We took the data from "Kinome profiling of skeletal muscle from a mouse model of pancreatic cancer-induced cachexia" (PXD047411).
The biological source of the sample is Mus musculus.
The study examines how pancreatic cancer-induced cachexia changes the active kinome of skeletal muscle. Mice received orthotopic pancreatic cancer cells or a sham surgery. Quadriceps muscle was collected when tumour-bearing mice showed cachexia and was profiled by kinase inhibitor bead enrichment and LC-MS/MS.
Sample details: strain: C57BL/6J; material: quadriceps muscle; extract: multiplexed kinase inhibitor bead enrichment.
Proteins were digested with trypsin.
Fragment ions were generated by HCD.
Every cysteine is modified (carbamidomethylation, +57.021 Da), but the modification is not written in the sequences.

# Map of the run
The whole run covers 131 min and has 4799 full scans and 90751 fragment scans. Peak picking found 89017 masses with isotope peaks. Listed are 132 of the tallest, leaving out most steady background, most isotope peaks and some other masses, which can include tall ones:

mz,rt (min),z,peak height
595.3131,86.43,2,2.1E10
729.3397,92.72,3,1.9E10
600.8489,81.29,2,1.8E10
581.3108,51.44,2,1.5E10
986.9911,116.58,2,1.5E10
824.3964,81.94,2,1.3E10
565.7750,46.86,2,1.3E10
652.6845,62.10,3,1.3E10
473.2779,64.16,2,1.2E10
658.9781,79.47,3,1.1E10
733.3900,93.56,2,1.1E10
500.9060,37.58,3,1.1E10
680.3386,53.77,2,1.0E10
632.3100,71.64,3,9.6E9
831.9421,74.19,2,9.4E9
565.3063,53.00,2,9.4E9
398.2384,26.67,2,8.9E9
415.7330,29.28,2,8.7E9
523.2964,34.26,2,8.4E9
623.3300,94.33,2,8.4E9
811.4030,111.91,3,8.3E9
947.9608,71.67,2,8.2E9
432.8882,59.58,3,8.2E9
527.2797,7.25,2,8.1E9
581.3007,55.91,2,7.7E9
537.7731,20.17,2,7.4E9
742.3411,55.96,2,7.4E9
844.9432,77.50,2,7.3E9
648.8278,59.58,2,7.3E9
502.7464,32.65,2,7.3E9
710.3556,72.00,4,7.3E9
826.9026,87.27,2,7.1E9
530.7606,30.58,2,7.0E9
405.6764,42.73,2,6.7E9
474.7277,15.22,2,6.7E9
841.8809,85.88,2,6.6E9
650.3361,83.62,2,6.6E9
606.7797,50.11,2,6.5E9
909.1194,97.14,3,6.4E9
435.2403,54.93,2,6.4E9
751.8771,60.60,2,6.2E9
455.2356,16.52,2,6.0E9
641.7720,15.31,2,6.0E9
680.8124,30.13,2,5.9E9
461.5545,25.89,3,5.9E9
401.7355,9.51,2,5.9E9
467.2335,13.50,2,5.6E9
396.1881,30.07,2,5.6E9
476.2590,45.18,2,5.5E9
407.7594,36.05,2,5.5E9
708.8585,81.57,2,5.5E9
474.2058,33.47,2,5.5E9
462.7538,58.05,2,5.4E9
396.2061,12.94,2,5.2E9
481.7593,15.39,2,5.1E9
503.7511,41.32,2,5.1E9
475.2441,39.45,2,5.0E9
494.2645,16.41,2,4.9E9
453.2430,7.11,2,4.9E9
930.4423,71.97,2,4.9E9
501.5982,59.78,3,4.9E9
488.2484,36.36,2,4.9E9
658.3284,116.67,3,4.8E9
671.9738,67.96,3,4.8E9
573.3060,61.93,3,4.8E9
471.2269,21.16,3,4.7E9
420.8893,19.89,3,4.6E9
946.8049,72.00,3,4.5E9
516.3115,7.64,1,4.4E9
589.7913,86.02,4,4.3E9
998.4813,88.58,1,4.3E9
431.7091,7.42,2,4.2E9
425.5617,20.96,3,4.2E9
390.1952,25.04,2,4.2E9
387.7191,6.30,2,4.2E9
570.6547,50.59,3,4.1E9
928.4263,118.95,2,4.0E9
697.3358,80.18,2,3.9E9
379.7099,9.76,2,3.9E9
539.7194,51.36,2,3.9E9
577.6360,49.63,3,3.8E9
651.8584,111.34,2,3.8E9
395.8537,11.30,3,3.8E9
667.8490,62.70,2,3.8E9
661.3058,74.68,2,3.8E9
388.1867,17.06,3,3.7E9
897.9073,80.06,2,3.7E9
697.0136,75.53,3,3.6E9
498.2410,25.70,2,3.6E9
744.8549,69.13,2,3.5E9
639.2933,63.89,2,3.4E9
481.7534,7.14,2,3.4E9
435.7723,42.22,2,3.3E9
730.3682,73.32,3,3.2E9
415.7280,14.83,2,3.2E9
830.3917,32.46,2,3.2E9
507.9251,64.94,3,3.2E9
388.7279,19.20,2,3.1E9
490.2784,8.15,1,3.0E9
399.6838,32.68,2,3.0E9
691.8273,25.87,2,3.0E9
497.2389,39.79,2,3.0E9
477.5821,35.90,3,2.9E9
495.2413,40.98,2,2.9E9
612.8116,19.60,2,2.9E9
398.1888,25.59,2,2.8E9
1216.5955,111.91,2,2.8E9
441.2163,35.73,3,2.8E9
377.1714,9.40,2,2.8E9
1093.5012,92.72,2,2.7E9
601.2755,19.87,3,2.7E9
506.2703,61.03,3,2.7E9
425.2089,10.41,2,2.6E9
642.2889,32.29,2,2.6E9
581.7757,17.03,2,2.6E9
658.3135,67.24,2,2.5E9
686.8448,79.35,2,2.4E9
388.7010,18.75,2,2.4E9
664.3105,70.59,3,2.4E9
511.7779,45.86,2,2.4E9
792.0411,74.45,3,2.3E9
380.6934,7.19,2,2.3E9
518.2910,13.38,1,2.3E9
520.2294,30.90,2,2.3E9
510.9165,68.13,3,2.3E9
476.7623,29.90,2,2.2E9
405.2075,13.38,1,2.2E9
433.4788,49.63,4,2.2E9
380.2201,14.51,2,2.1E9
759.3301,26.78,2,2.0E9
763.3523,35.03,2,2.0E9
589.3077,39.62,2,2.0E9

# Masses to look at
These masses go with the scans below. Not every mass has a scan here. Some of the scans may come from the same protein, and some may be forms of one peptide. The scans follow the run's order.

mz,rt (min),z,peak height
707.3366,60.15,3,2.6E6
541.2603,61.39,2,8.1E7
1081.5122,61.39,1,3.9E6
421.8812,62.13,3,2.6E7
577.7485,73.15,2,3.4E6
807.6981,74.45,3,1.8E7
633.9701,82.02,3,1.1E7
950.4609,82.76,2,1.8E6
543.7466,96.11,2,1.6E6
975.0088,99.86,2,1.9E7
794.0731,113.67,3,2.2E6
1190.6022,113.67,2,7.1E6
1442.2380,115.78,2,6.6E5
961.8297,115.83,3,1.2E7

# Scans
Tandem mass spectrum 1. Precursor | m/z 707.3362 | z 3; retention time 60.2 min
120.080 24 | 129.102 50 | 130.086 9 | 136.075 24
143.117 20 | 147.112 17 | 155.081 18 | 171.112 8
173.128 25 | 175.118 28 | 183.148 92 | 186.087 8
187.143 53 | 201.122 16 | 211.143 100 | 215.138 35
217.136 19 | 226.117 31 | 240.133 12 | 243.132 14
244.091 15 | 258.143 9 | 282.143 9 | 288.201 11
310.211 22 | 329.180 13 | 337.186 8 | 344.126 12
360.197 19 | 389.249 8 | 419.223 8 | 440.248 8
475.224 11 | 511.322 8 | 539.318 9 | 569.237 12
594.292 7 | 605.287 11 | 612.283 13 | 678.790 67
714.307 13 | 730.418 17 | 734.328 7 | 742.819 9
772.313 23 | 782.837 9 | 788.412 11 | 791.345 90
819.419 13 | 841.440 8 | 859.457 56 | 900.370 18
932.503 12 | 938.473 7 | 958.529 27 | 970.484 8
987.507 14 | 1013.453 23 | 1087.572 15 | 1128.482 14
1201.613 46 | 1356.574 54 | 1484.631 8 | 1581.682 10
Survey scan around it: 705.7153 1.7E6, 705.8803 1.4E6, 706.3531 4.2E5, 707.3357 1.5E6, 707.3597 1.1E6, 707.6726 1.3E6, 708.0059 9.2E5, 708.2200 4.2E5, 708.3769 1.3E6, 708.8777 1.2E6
Best candidate: PLVTGAPGAPMDLQCHDANR
Estimated confidence: near certain
Marked peaks:
120.080 24 unassigned | 129.102 50 unassigned | 130.086 9 unassigned | 136.075 24 unassigned
143.117 20 unassigned | 147.112 17 unassigned | 155.081 18 internal PG | 171.112 8 unassigned
173.128 25 internal VT-CO | 175.118 28 y1 | 183.148 92 a2 | 186.087 8 internal AN
187.143 53 unassigned | 201.122 16 internal VT | 211.143 100 b2 | 215.138 35 unassigned
217.136 19 unassigned | 226.117 31 internal GAP | 240.133 12 internal VTG-H2O | 243.132 14 unassigned
244.091 15 unassigned | 258.143 9 internal VTG | 282.143 9 unassigned | 288.201 11 unassigned
310.211 22 b3 | 329.180 13 internal VTGA | 337.186 8 unassigned | 344.126 12 internal PMD
360.197 19 y3 | 389.249 8 unassigned | 419.223 8 unassigned | 440.248 8 unassigned
475.224 11 y4 | 511.322 8 a6 | 539.318 9 b6 | 569.237 12 internal PGAPMD
594.292 7 unassigned | 605.287 11 unassigned | 612.283 13 y5 | 678.790 67 y11^2
714.307 13 y12^2 | 730.418 17 unassigned | 734.328 7 unassigned | 742.819 9 y13^2
772.313 23 y6 | 782.837 9 y14-NH3^2 | 788.412 11 unassigned | 791.345 90 y14^2
819.419 13 unassigned | 841.440 8 unassigned | 859.457 56 unassigned | 900.370 18 y7
932.503 12 unassigned | 938.473 7 unassigned | 958.529 27 unassigned | 970.484 8 unassigned
987.507 14 unassigned | 1013.453 23 y8 | 1087.572 15 unassigned | 1128.482 14 y9
1201.613 46 unassigned | 1356.574 54 y11 | 1484.631 8 y13 | 1581.682 10 y14

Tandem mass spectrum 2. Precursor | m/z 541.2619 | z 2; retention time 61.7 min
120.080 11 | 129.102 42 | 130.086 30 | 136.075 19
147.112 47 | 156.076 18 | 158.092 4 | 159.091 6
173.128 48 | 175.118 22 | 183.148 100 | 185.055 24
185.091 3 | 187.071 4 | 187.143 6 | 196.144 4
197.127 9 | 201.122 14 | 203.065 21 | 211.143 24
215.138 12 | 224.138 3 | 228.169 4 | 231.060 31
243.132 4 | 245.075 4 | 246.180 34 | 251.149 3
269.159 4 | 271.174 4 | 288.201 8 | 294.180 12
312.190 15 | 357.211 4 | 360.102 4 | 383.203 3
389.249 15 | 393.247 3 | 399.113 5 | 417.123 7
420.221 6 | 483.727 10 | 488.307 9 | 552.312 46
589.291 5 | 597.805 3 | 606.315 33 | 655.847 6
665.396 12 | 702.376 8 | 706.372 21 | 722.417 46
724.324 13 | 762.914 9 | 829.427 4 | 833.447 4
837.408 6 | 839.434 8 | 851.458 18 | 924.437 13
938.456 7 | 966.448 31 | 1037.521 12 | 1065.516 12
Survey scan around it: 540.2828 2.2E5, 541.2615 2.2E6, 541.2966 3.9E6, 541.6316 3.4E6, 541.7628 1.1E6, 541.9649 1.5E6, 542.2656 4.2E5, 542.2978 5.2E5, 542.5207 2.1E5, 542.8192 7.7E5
Best candidate: DDEGLYTLR
Estimated confidence: near certain
Marked peaks:
120.080 11 unassigned | 129.102 42 unassigned | 130.086 30 unassigned | 136.075 19 imm. Y
147.112 47 unassigned | 156.076 18 unassigned | 158.092 4 y1-NH3 | 159.091 6 unassigned
173.128 48 unassigned | 175.118 22 y1 | 183.148 100 unassigned | 185.055 24 unassigned
185.091 3 unassigned | 187.071 4 unassigned | 187.143 6 unassigned | 196.144 4 unassigned
197.127 9 unassigned | 201.122 14 unassigned | 203.065 21 a2 | 211.143 24 unassigned
215.138 12 unassigned | 224.138 3 unassigned | 228.169 4 unassigned | 231.060 31 b2
243.132 4 unassigned | 245.075 4 unassigned | 246.180 34 unassigned | 251.149 3 unassigned
269.159 4 unassigned | 271.174 4 y2-NH3 | 288.201 8 y2 | 294.180 12 unassigned
312.190 15 unassigned | 357.211 4 unassigned | 360.102 4 b3 | 383.203 3 unassigned
389.249 15 y3 | 393.247 3 unassigned | 399.113 5 b4-H2O | 417.123 7 b4
420.221 6 unassigned | 483.727 10 unassigned | 488.307 9 unassigned | 552.312 46 y4
589.291 5 unassigned | 597.805 3 unassigned | 606.315 33 unassigned | 655.847 6 unassigned
665.396 12 y5 | 702.376 8 unassigned | 706.372 21 unassigned | 722.417 46 y6
724.324 13 unassigned | 762.914 9 unassigned | 829.427 4 unassigned | 833.447 4 y7-H2O
837.408 6 unassigned | 839.434 8 unassigned | 851.458 18 y7 | 924.437 13 unassigned
938.456 7 unassigned | 966.448 31 unassigned | 1037.521 12 unassigned | 1065.516 12 unassigned

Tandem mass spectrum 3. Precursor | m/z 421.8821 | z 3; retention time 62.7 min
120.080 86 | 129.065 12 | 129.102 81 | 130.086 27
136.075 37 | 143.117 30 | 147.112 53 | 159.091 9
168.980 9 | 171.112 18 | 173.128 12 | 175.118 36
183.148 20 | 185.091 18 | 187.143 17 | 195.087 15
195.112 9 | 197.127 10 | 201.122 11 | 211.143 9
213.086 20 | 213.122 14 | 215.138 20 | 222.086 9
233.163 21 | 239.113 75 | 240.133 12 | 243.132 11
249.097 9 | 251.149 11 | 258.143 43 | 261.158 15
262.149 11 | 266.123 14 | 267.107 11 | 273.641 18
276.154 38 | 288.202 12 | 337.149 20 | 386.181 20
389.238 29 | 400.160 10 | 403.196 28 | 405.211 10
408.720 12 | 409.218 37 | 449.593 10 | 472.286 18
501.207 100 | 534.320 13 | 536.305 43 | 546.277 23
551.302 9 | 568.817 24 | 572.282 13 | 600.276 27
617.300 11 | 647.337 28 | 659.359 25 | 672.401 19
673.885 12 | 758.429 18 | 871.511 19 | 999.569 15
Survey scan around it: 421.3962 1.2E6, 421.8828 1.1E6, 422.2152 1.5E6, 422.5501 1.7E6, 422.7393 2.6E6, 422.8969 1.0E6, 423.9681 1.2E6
Best candidate: THFDVQFLEK
Estimated confidence: near certain
Marked peaks:
120.080 86 imm. F | 129.065 12 unassigned | 129.102 81 y1-H2O | 130.086 27 y1-NH3
136.075 37 unassigned | 143.117 30 unassigned | 147.112 53 y1 | 159.091 9 unassigned
168.980 9 unassigned | 171.112 18 unassigned | 173.128 12 unassigned | 175.118 36 unassigned
183.148 20 unassigned | 185.091 18 unassigned | 187.143 17 unassigned | 195.087 15 unassigned
195.112 9 unassigned | 197.127 10 unassigned | 201.122 11 unassigned | 211.143 9 unassigned
213.086 20 unassigned | 213.122 14 unassigned | 215.138 20 unassigned | 222.086 9 unassigned
233.163 21 unassigned | 239.113 75 b2 | 240.133 12 unassigned | 243.132 11 unassigned
249.097 9 unassigned | 251.149 11 unassigned | 258.143 43 y2-H2O | 261.158 15 unassigned
262.149 11 unassigned | 266.123 14 unassigned | 267.107 11 unassigned | 273.641 18 unassigned
276.154 38 y2 | 288.202 12 unassigned | 337.149 20 unassigned | 386.181 20 b3
389.238 29 y3 | 400.160 10 internal HFD | 403.196 28 unassigned | 405.211 10 unassigned
408.720 12 unassigned | 409.218 37 unassigned | 449.593 10 unassigned | 472.286 18 unassigned
501.207 100 b4 | 534.320 13 unassigned | 536.305 43 y4 | 546.277 23 unassigned
551.302 9 unassigned | 568.817 24 unassigned | 572.282 13 a5 | 600.276 27 b5
617.300 11 unassigned | 647.337 28 y5-NH3 | 659.359 25 unassigned | 672.401 19 unassigned
673.885 12 unassigned | 758.429 18 unassigned | 871.511 19 unassigned | 999.569 15 unassigned

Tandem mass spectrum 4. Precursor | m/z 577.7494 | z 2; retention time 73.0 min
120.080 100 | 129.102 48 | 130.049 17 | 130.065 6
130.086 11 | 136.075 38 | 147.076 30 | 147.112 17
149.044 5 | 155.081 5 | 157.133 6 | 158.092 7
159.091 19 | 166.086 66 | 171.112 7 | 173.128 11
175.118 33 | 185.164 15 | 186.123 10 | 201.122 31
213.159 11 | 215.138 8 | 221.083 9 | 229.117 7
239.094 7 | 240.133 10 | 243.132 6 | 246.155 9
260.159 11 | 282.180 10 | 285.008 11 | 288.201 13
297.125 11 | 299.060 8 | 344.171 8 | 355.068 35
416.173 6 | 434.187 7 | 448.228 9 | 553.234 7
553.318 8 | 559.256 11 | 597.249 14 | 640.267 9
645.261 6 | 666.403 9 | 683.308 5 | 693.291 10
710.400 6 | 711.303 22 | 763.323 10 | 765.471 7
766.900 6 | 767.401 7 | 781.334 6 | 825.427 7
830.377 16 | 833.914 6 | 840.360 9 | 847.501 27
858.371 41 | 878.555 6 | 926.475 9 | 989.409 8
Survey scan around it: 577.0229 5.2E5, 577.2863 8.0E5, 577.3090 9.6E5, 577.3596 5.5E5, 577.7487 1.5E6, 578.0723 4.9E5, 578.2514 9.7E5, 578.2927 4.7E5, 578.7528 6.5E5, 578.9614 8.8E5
Best candidate: GGVSDHSAFMF
Estimated confidence: near certain
Marked peaks:
120.080 100 imm. F | 129.102 48 unassigned | 130.049 17 unassigned | 130.065 6 unassigned
130.086 11 unassigned | 136.075 38 unassigned | 147.076 30 unassigned | 147.112 17 unassigned
149.044 5 unassigned | 155.081 5 unassigned | 157.133 6 unassigned | 158.092 7 unassigned
159.091 19 unassigned | 166.086 66 y1 | 171.112 7 unassigned | 173.128 11 unassigned
175.118 33 unassigned | 185.164 15 unassigned | 186.123 10 a3 | 201.122 31 unassigned
213.159 11 unassigned | 215.138 8 unassigned | 221.083 9 unassigned | 229.117 7 unassigned
239.094 7 unassigned | 240.133 10 unassigned | 243.132 6 unassigned | 246.155 9 unassigned
260.159 11 unassigned | 282.180 10 unassigned | 285.008 11 unassigned | 288.201 13 unassigned
297.125 11 y2 | 299.060 8 unassigned | 344.171 8 unassigned | 355.068 35 unassigned
416.173 6 b5 | 434.187 7 unassigned | 448.228 9 unassigned | 553.234 7 b6
553.318 8 unassigned | 559.256 11 unassigned | 597.249 14 unassigned | 640.267 9 b7
645.261 6 unassigned | 666.403 9 unassigned | 683.308 5 a8 | 693.291 10 b8-H2O
710.400 6 unassigned | 711.303 22 b8 | 763.323 10 unassigned | 765.471 7 unassigned
766.900 6 unassigned | 767.401 7 unassigned | 781.334 6 unassigned | 825.427 7 unassigned
830.377 16 a9 | 833.914 6 unassigned | 840.360 9 b9-H2O | 847.501 27 unassigned
858.371 41 b9 | 878.555 6 unassigned | 926.475 9 unassigned | 989.409 8 b10

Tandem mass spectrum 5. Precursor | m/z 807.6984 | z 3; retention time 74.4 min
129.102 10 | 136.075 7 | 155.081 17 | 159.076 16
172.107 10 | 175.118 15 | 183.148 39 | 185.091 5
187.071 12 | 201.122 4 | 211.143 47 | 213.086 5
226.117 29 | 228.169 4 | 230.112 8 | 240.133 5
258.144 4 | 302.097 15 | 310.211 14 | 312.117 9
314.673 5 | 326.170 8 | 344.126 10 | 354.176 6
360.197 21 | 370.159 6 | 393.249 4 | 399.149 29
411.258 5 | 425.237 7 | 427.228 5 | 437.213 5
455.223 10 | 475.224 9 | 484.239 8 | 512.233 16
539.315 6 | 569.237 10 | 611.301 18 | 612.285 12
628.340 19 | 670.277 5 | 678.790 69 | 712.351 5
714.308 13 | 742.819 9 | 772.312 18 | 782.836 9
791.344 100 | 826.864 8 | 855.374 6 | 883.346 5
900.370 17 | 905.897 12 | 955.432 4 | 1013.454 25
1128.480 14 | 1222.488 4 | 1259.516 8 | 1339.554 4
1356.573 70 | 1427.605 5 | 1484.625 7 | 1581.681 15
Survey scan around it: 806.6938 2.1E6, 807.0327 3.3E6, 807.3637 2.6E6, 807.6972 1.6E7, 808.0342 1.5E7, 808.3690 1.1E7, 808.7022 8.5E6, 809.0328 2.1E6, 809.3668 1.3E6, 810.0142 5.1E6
Relative to scan 1, the neutral mass is about 301.09 Da heavier. The peaks in common include scan 1's y9, y11, y11^2, y12^2, y13, y13^2, y14 and y14^2. Shifted by that mass: scan 1's b2 to 512.233 (b5 here), b3 to 611.301 (b6 here).
Best candidate: DADPLVTGAPGAPMDLQCHDANR
Estimated confidence: near certain
Marked peaks:
129.102 10 unassigned | 136.075 7 unassigned | 155.081 17 internal PG | 159.076 16 a2
172.107 10 unassigned | 175.118 15 y1 | 183.148 39 internal PL-CO | 185.091 5 internal DP-CO
187.071 12 b2 | 201.122 4 internal VT | 211.143 47 internal PL | 213.086 5 internal DP
226.117 29 internal GAP | 228.169 4 unassigned | 230.112 8 internal TGA | 240.133 5 internal VTG-H2O
258.144 4 internal VTG | 302.097 15 b3 | 310.211 14 internal PLV | 312.117 9 unassigned
314.673 5 unassigned | 326.170 8 internal DPL | 344.126 10 internal PMD | 354.176 6 unassigned
360.197 21 y3 | 370.159 6 unassigned | 393.249 4 unassigned | 399.149 29 b4
411.258 5 internal PLVT | 425.237 7 internal DPLV | 427.228 5 unassigned | 437.213 5 unassigned
455.223 10 unassigned | 475.224 9 y4 | 484.239 8 a5 | 512.233 16 b5
539.315 6 internal PLVTGA | 569.237 10 internal PGAPMD | 611.301 18 b6 | 612.285 12 y5
628.340 19 unassigned | 670.277 5 y11-NH3^2 | 678.790 69 y11^2 | 712.351 5 b7
714.308 13 y12^2 | 742.819 9 y13^2 | 772.312 18 y6 | 782.836 9 y14-NH3^2
791.344 100 y14^2 | 826.864 8 y15^2 | 855.374 6 y16^2 | 883.346 5 y7-NH3
900.370 17 y7 | 905.897 12 y17^2 | 955.432 4 y18^2 | 1013.454 25 y8
1128.480 14 y9 | 1222.488 4 unassigned | 1259.516 8 y10 | 1339.554 4 y11-NH3
1356.573 70 y11 | 1427.605 5 y12 | 1484.625 7 y13 | 1581.681 15 y14

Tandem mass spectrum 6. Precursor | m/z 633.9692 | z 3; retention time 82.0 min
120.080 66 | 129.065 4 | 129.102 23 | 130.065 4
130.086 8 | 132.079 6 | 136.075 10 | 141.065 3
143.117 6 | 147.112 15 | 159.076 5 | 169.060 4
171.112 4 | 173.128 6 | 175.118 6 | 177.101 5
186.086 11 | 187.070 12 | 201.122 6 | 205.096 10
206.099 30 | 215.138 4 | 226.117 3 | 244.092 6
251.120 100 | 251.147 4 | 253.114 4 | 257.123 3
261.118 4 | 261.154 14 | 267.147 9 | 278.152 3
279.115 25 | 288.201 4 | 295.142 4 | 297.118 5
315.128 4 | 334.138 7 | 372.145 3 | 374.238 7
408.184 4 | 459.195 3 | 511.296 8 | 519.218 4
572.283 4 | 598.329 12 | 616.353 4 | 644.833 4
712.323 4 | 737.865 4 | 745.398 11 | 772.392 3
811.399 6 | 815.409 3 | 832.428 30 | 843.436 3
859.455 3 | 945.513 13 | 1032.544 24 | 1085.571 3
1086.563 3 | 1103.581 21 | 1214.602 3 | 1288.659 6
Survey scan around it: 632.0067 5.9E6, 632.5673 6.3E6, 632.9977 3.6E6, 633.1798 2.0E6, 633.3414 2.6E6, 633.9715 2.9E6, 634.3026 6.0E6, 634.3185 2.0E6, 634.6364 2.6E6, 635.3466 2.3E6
Best candidate: MFFGEGQASLSFSHLNK
Estimated confidence: near certain
Marked peaks:
120.080 66 imm. F | 129.065 4 unassigned | 129.102 23 y1-H2O | 130.065 4 unassigned
130.086 8 y1-NH3 | 132.079 6 unassigned | 136.075 10 unassigned | 141.065 3 internal AS-H2O
143.117 6 unassigned | 147.112 15 y1 | 159.076 5 internal AS | 169.060 4 internal GE-H2O
171.112 4 unassigned | 173.128 6 internal SL-CO | 175.118 6 unassigned | 177.101 5 internal FG-CO
186.086 11 internal GQ | 187.070 12 internal GE | 201.122 6 internal SL | 205.096 10 internal FG
206.099 30 unassigned | 215.138 4 unassigned | 226.117 3 unassigned | 244.092 6 internal GEG
251.120 100 a2 | 251.147 4 internal HL | 253.114 4 unassigned | 257.123 3 internal GQA
261.118 4 unassigned | 261.154 14 y2 | 267.147 9 internal FF-CO | 278.152 3 unassigned
279.115 25 b2 | 288.201 4 unassigned | 295.142 4 internal FF | 297.118 5 internal EGQ-H2O
315.128 4 internal EGQ | 334.138 7 internal FGE | 372.145 3 unassigned | 374.238 7 y3
408.184 4 unassigned | 459.195 3 internal SFSH | 511.296 8 y4 | 519.218 4 unassigned
572.283 4 unassigned | 598.329 12 y5 | 616.353 4 unassigned | 644.833 4 y12^2
712.323 4 unassigned | 737.865 4 y14^2 | 745.398 11 y6 | 772.392 3 unassigned
811.399 6 y15^2 | 815.409 3 y7-NH3 | 832.428 30 y7 | 843.436 3 unassigned
859.455 3 unassigned | 945.513 13 y8 | 1032.544 24 y9 | 1085.571 3 y10-H2O
1086.563 3 y10-NH3 | 1103.581 21 y10 | 1214.602 3 y11-NH3 | 1288.659 6 y12

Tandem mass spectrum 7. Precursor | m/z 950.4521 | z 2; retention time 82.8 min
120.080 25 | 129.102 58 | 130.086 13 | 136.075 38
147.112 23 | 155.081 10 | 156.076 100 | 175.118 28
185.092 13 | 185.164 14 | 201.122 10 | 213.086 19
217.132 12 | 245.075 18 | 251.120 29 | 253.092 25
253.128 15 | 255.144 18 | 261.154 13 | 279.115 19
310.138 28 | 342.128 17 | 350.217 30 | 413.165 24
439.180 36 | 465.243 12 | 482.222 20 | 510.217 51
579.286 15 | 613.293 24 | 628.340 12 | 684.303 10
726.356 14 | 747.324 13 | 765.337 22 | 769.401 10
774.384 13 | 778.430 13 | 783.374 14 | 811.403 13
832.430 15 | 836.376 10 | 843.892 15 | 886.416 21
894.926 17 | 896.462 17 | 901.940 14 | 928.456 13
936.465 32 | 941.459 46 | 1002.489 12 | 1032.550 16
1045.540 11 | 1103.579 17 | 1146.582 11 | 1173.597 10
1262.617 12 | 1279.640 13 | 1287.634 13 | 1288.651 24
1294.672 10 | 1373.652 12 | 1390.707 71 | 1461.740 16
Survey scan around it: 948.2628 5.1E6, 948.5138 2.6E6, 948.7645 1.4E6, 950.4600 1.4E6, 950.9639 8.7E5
The same neutral mass as scan 6, in a different charge state. Shared peaks include scan 6's b2, y1, y2, y7, y9, y10, y12 and y15^2.
Best candidate: MFFGEGQASLSFSHLNK
Estimated confidence: very likely
Marked peaks:
120.080 25 imm. F | 129.102 58 y1-H2O | 130.086 13 y1-NH3 | 136.075 38 unassigned
147.112 23 y1 | 155.081 10 unassigned | 156.076 100 unassigned | 175.118 28 unassigned
185.092 13 unassigned | 185.164 14 unassigned | 201.122 10 unassigned | 213.086 19 unassigned
217.132 12 unassigned | 245.075 18 unassigned | 251.120 29 a2 | 253.092 25 unassigned
253.128 15 unassigned | 255.144 18 unassigned | 261.154 13 y2 | 279.115 19 b2
310.138 28 unassigned | 342.128 17 unassigned | 350.217 30 unassigned | 413.165 24 unassigned
439.180 36 unassigned | 465.243 12 unassigned | 482.222 20 unassigned | 510.217 51 unassigned
579.286 15 unassigned | 613.293 24 unassigned | 628.340 12 unassigned | 684.303 10 unassigned
726.356 14 unassigned | 747.324 13 unassigned | 765.337 22 unassigned | 769.401 10 unassigned
774.384 13 unassigned | 778.430 13 unassigned | 783.374 14 unassigned | 811.403 13 y15^2
832.430 15 y7 | 836.376 10 unassigned | 843.892 15 unassigned | 886.416 21 unassigned
894.926 17 unassigned | 896.462 17 unassigned | 901.940 14 unassigned | 928.456 13 unassigned
936.465 32 unassigned | 941.459 46 prec-H2O^2 | 1002.489 12 unassigned | 1032.550 16 y9
1045.540 11 unassigned | 1103.579 17 y10 | 1146.582 11 unassigned | 1173.597 10 unassigned
1262.617 12 unassigned | 1279.640 13 unassigned | 1287.634 13 unassigned | 1288.651 24 y12
1294.672 10 unassigned | 1373.652 12 unassigned | 1390.707 71 unassigned | 1461.740 16 unassigned

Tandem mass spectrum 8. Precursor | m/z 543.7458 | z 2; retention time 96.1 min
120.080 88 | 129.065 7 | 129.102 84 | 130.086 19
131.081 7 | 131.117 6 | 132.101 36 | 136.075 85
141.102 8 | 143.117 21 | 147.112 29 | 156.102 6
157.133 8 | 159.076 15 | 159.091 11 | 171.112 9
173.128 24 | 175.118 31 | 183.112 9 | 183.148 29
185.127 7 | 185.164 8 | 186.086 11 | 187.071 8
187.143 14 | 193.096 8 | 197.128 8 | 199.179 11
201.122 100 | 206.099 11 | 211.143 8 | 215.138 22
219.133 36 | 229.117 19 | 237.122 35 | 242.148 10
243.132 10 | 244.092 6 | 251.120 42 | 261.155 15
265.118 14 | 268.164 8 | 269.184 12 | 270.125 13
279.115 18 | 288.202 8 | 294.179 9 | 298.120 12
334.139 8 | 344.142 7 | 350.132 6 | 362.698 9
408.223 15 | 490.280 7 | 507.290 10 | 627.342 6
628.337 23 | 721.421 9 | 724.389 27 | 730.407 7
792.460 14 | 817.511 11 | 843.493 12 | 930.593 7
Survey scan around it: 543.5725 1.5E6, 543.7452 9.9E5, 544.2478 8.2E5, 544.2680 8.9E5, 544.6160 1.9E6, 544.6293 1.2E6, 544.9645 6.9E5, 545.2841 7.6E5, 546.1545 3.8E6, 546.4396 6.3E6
Best candidate: MFFGEGQASL
Estimated confidence: toss-up
Marked peaks:
120.080 88 imm. F | 129.065 7 unassigned | 129.102 84 unassigned | 130.086 19 unassigned
131.081 7 unassigned | 131.117 6 unassigned | 132.101 36 y1 | 136.075 85 unassigned
141.102 8 unassigned | 143.117 21 unassigned | 147.112 29 unassigned | 156.102 6 unassigned
157.133 8 unassigned | 159.076 15 unassigned | 159.091 11 unassigned | 171.112 9 unassigned
173.128 24 unassigned | 175.118 31 unassigned | 183.112 9 unassigned | 183.148 29 unassigned
185.127 7 unassigned | 185.164 8 unassigned | 186.086 11 unassigned | 187.071 8 unassigned
187.143 14 unassigned | 193.096 8 unassigned | 197.128 8 unassigned | 199.179 11 unassigned
201.122 100 y2-H2O | 206.099 11 unassigned | 211.143 8 unassigned | 215.138 22 unassigned
219.133 36 y2 | 229.117 19 unassigned | 237.122 35 unassigned | 242.148 10 unassigned
243.132 10 unassigned | 244.092 6 internal GEG | 251.120 42 a2 | 261.155 15 unassigned
265.118 14 unassigned | 268.164 8 unassigned | 269.184 12 unassigned | 270.125 13 unassigned
279.115 18 b2 | 288.202 8 unassigned | 294.179 9 unassigned | 298.120 12 unassigned
334.139 8 internal FGE | 344.142 7 unassigned | 350.132 6 unassigned | 362.698 9 unassigned
408.223 15 unassigned | 490.280 7 unassigned | 507.290 10 unassigned | 627.342 6 unassigned
628.337 23 unassigned | 721.421 9 unassigned | 724.389 27 unassigned | 730.407 7 unassigned
792.460 14 unassigned | 817.511 11 unassigned | 843.493 12 unassigned | 930.593 7 unassigned

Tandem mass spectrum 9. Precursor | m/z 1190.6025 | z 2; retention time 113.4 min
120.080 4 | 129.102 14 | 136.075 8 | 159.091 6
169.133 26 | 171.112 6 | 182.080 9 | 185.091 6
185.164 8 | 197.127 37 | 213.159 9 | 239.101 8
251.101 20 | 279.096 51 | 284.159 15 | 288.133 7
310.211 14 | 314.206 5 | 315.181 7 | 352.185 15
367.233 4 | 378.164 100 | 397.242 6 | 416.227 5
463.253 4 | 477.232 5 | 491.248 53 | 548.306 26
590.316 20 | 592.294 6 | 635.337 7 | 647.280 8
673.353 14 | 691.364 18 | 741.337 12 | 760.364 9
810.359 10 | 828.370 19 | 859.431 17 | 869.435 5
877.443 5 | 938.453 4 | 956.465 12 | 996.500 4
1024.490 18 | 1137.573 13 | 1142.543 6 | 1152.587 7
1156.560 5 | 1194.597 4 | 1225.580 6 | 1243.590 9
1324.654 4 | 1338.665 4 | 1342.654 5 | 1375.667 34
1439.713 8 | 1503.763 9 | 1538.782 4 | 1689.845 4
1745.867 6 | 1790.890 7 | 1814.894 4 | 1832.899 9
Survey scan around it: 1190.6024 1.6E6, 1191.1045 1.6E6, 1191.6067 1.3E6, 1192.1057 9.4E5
Best candidate: DYVIVTWKPPNTTTESPVIGY
Estimated confidence: near certain
Marked peaks:
120.080 4 unassigned | 129.102 14 unassigned | 136.075 8 imm. Y | 159.091 6 imm. W
169.133 26 internal PV-CO | 171.112 6 internal IG | 182.080 9 y1 | 185.091 6 internal SP
185.164 8 internal VI-CO | 197.127 37 internal PV | 213.159 9 internal VI | 239.101 8 y2
251.101 20 a2 | 279.096 51 b2 | 284.159 15 internal SPV | 288.133 7 internal TW
310.211 14 internal PVI | 314.206 5 internal IVT | 315.181 7 internal WK | 352.185 15 y3
367.233 4 internal PVIG | 378.164 100 b3 | 397.242 6 internal SPVI | 416.227 5 internal TWK
463.253 4 a4 | 477.232 5 unassigned | 491.248 53 b4 | 548.306 26 y5
590.316 20 b5 | 592.294 6 unassigned | 635.337 7 y6 | 647.280 8 unassigned
673.353 14 b6-H2O | 691.364 18 b6 | 741.337 12 unassigned | 760.364 9 unassigned
810.359 10 unassigned | 828.370 19 unassigned | 859.431 17 b7-H2O | 869.435 5 unassigned
877.443 5 b7 | 938.453 4 unassigned | 956.465 12 b17-H2O^2 | 996.500 4 unassigned
1024.490 18 unassigned | 1137.573 13 unassigned | 1142.543 6 unassigned | 1152.587 7 unassigned
1156.560 5 unassigned | 1194.597 4 unassigned | 1225.580 6 unassigned | 1243.590 9 unassigned
1324.654 4 unassigned | 1338.665 4 unassigned | 1342.654 5 unassigned | 1375.667 34 y13
1439.713 8 unassigned | 1503.763 9 y14 | 1538.782 4 unassigned | 1689.845 4 y15
1745.867 6 b15 | 1790.890 7 y16 | 1814.894 4 b16-H2O | 1832.899 9 b16

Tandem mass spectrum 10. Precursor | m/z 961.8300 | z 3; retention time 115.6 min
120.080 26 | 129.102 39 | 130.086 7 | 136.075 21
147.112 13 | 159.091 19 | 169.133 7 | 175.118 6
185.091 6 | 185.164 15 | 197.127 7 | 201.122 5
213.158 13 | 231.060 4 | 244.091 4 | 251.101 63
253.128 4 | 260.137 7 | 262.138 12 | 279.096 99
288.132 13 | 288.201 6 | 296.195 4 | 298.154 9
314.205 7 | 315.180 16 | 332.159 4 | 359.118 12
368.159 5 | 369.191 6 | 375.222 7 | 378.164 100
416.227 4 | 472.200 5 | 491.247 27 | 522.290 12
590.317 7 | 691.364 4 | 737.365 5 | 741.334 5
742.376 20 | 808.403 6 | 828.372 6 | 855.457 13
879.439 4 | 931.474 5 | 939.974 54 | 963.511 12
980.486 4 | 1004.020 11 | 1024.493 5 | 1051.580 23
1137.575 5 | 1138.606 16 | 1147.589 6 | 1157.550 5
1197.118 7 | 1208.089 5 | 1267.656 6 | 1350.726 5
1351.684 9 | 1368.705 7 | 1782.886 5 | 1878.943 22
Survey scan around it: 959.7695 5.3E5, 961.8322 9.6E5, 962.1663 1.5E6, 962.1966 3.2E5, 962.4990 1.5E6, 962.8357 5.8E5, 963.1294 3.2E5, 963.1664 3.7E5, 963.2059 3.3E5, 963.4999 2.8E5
Compared with scan 9, the neutral mass is about 503.28 Da heavier. Recurring here: that scan's b2, b3, b4, b5 and b6. Shifted by that mass: scan 9's y2 to 742.376 (y6 here), y3 to 855.457 (y7 here), y5 to 1051.580 (y9 here), y6 to 1138.606 (y10 here), y13 to 1878.943 (y17 here).
Best candidate: DYVIVTWKPPNTTTESPVIGYFIDK
Estimated confidence: near certain
Marked peaks:
120.080 26 imm. F | 129.102 39 y1-H2O | 130.086 7 y1-NH3 | 136.075 21 imm. Y
147.112 13 y1 | 159.091 19 imm. W | 169.133 7 internal PV-CO | 175.118 6 unassigned
185.091 6 internal SP | 185.164 15 internal VI-CO | 197.127 7 internal PV | 201.122 5 internal VT
213.158 13 internal VI | 231.060 4 unassigned | 244.091 4 unassigned | 251.101 63 a2
253.128 4 unassigned | 260.137 7 internal TW-CO | 262.138 12 y2 | 279.096 99 b2
288.132 13 internal TW | 288.201 6 unassigned | 296.195 4 internal IVT-H2O | 298.154 9 unassigned
314.205 7 internal IVT | 315.180 16 internal WK | 332.159 4 unassigned | 359.118 12 unassigned
368.159 5 internal GYF | 369.191 6 unassigned | 375.222 7 y3 | 378.164 100 b3
416.227 4 internal TWK | 472.200 5 unassigned | 491.247 27 b4 | 522.290 12 y4
590.317 7 b5 | 691.364 4 b6 | 737.365 5 unassigned | 741.334 5 unassigned
742.376 20 y6 | 808.403 6 unassigned | 828.372 6 unassigned | 855.457 13 y7
879.439 4 unassigned | 931.474 5 unassigned | 939.974 54 y17^2 | 963.511 12 unassigned
980.486 4 unassigned | 1004.020 11 y18^2 | 1024.493 5 unassigned | 1051.580 23 y9
1137.575 5 unassigned | 1138.606 16 y10 | 1147.589 6 y20^2 | 1157.550 5 unassigned
1197.118 7 y21^2 | 1208.089 5 unassigned | 1267.656 6 y11 | 1350.726 5 unassigned
1351.684 9 y12-NH3 | 1368.705 7 y12 | 1782.886 5 unassigned | 1878.943 22 y17

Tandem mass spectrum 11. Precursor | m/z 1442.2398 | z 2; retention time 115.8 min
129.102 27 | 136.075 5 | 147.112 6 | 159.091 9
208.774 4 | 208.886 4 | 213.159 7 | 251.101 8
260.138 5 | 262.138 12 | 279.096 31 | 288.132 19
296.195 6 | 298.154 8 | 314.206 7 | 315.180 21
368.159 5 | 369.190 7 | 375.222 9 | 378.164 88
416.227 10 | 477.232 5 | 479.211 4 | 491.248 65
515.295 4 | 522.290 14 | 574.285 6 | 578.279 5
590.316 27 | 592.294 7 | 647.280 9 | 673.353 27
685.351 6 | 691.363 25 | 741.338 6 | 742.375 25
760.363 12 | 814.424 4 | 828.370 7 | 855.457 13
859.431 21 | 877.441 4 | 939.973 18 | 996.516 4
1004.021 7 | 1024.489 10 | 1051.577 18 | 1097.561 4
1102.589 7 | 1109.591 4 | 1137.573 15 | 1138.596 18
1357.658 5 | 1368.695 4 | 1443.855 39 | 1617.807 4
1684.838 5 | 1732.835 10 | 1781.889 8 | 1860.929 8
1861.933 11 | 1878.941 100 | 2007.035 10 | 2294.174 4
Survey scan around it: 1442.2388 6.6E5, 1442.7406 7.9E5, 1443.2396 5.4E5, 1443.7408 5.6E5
Same neutral mass as scan 10, at another charge and at about the same time. Recurring here: scan 10's y4, y6, y7, y9, y12, y17, y17^2 and y18^2.
Best candidate: DYVIVTWKPPNTTTESPVIGYFIDK
Estimated confidence: near certain
Marked peaks:
129.102 27 y1-H2O | 136.075 5 imm. Y | 147.112 6 y1 | 159.091 9 imm. W
208.774 4 unassigned | 208.886 4 unassigned | 213.159 7 internal VI | 251.101 8 a2
260.138 5 internal TW-CO | 262.138 12 y2 | 279.096 31 b2 | 288.132 19 internal TW
296.195 6 internal IVT-H2O | 298.154 8 unassigned | 314.206 7 internal IVT | 315.180 21 internal WK
368.159 5 internal GYF | 369.190 7 unassigned | 375.222 9 y3 | 378.164 88 b3
416.227 10 internal TWK | 477.232 5 unassigned | 479.211 4 unassigned | 491.248 65 b4
515.295 4 internal VTWK | 522.290 14 y4 | 574.285 6 unassigned | 578.279 5 unassigned
590.316 27 b5 | 592.294 7 unassigned | 647.280 9 unassigned | 673.353 27 b6-H2O
685.351 6 y5 | 691.363 25 b6 | 741.338 6 unassigned | 742.375 25 y6
760.363 12 unassigned | 814.424 4 unassigned | 828.370 7 unassigned | 855.457 13 y7
859.431 21 b7-H2O | 877.441 4 b7 | 939.973 18 y17^2 | 996.516 4 unassigned
1004.021 7 y18^2 | 1024.489 10 unassigned | 1051.577 18 y9 | 1097.561 4 unassigned
1102.589 7 b9 | 1109.591 4 unassigned | 1137.573 15 unassigned | 1138.596 18 unassigned
1357.658 5 unassigned | 1368.695 4 y12 | 1443.855 39 unassigned | 1617.807 4 unassigned
1684.838 5 y15 | 1732.835 10 unassigned | 1781.889 8 y16 | 1860.929 8 y17-H2O
1861.933 11 y17-H2O 13C | 1878.941 100 y17 | 2007.035 10 y18 | 2294.174 4 y20

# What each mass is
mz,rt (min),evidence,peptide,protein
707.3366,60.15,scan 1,PLVTGAPGAPMDLQCHDANR,Myom2
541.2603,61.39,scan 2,DDEGLYTLR,Myom2
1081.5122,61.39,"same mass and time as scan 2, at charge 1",DDEGLYTLR,Myom2
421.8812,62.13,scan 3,THFDVQFLEK,Myom2
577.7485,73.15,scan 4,GGVSDHSAFMF,Myom2
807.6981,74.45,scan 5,DADPLVTGAPGAPMDLQCHDANR,Myom2
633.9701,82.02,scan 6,MFFGEGQASLSFSHLNK,Myom2
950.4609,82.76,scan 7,MFFGEGQASLSFSHLNK,Myom2
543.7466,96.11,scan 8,MFFGEGQASL (only a guess),"Myom2, if the peptide is right"
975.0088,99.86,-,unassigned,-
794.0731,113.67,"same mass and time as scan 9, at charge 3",DYVIVTWKPPNTTTESPVIGY,Myom2
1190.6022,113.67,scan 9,DYVIVTWKPPNTTTESPVIGY,Myom2
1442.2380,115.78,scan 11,DYVIVTWKPPNTTTESPVIGYFIDK,Myom2
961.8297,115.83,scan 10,DYVIVTWKPPNTTTESPVIGYFIDK,Myom2

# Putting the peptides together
- Scans 1, 2, 3, 4, 5, 6, 7, 9, 10 and 11: 8 peptides of Myomesin 2 (Myom2, Q14BI5). These scans cover residues 274-283, 331-356, 361-371 and 374-421 of its 1463 residues. Scan 8 may belong here too.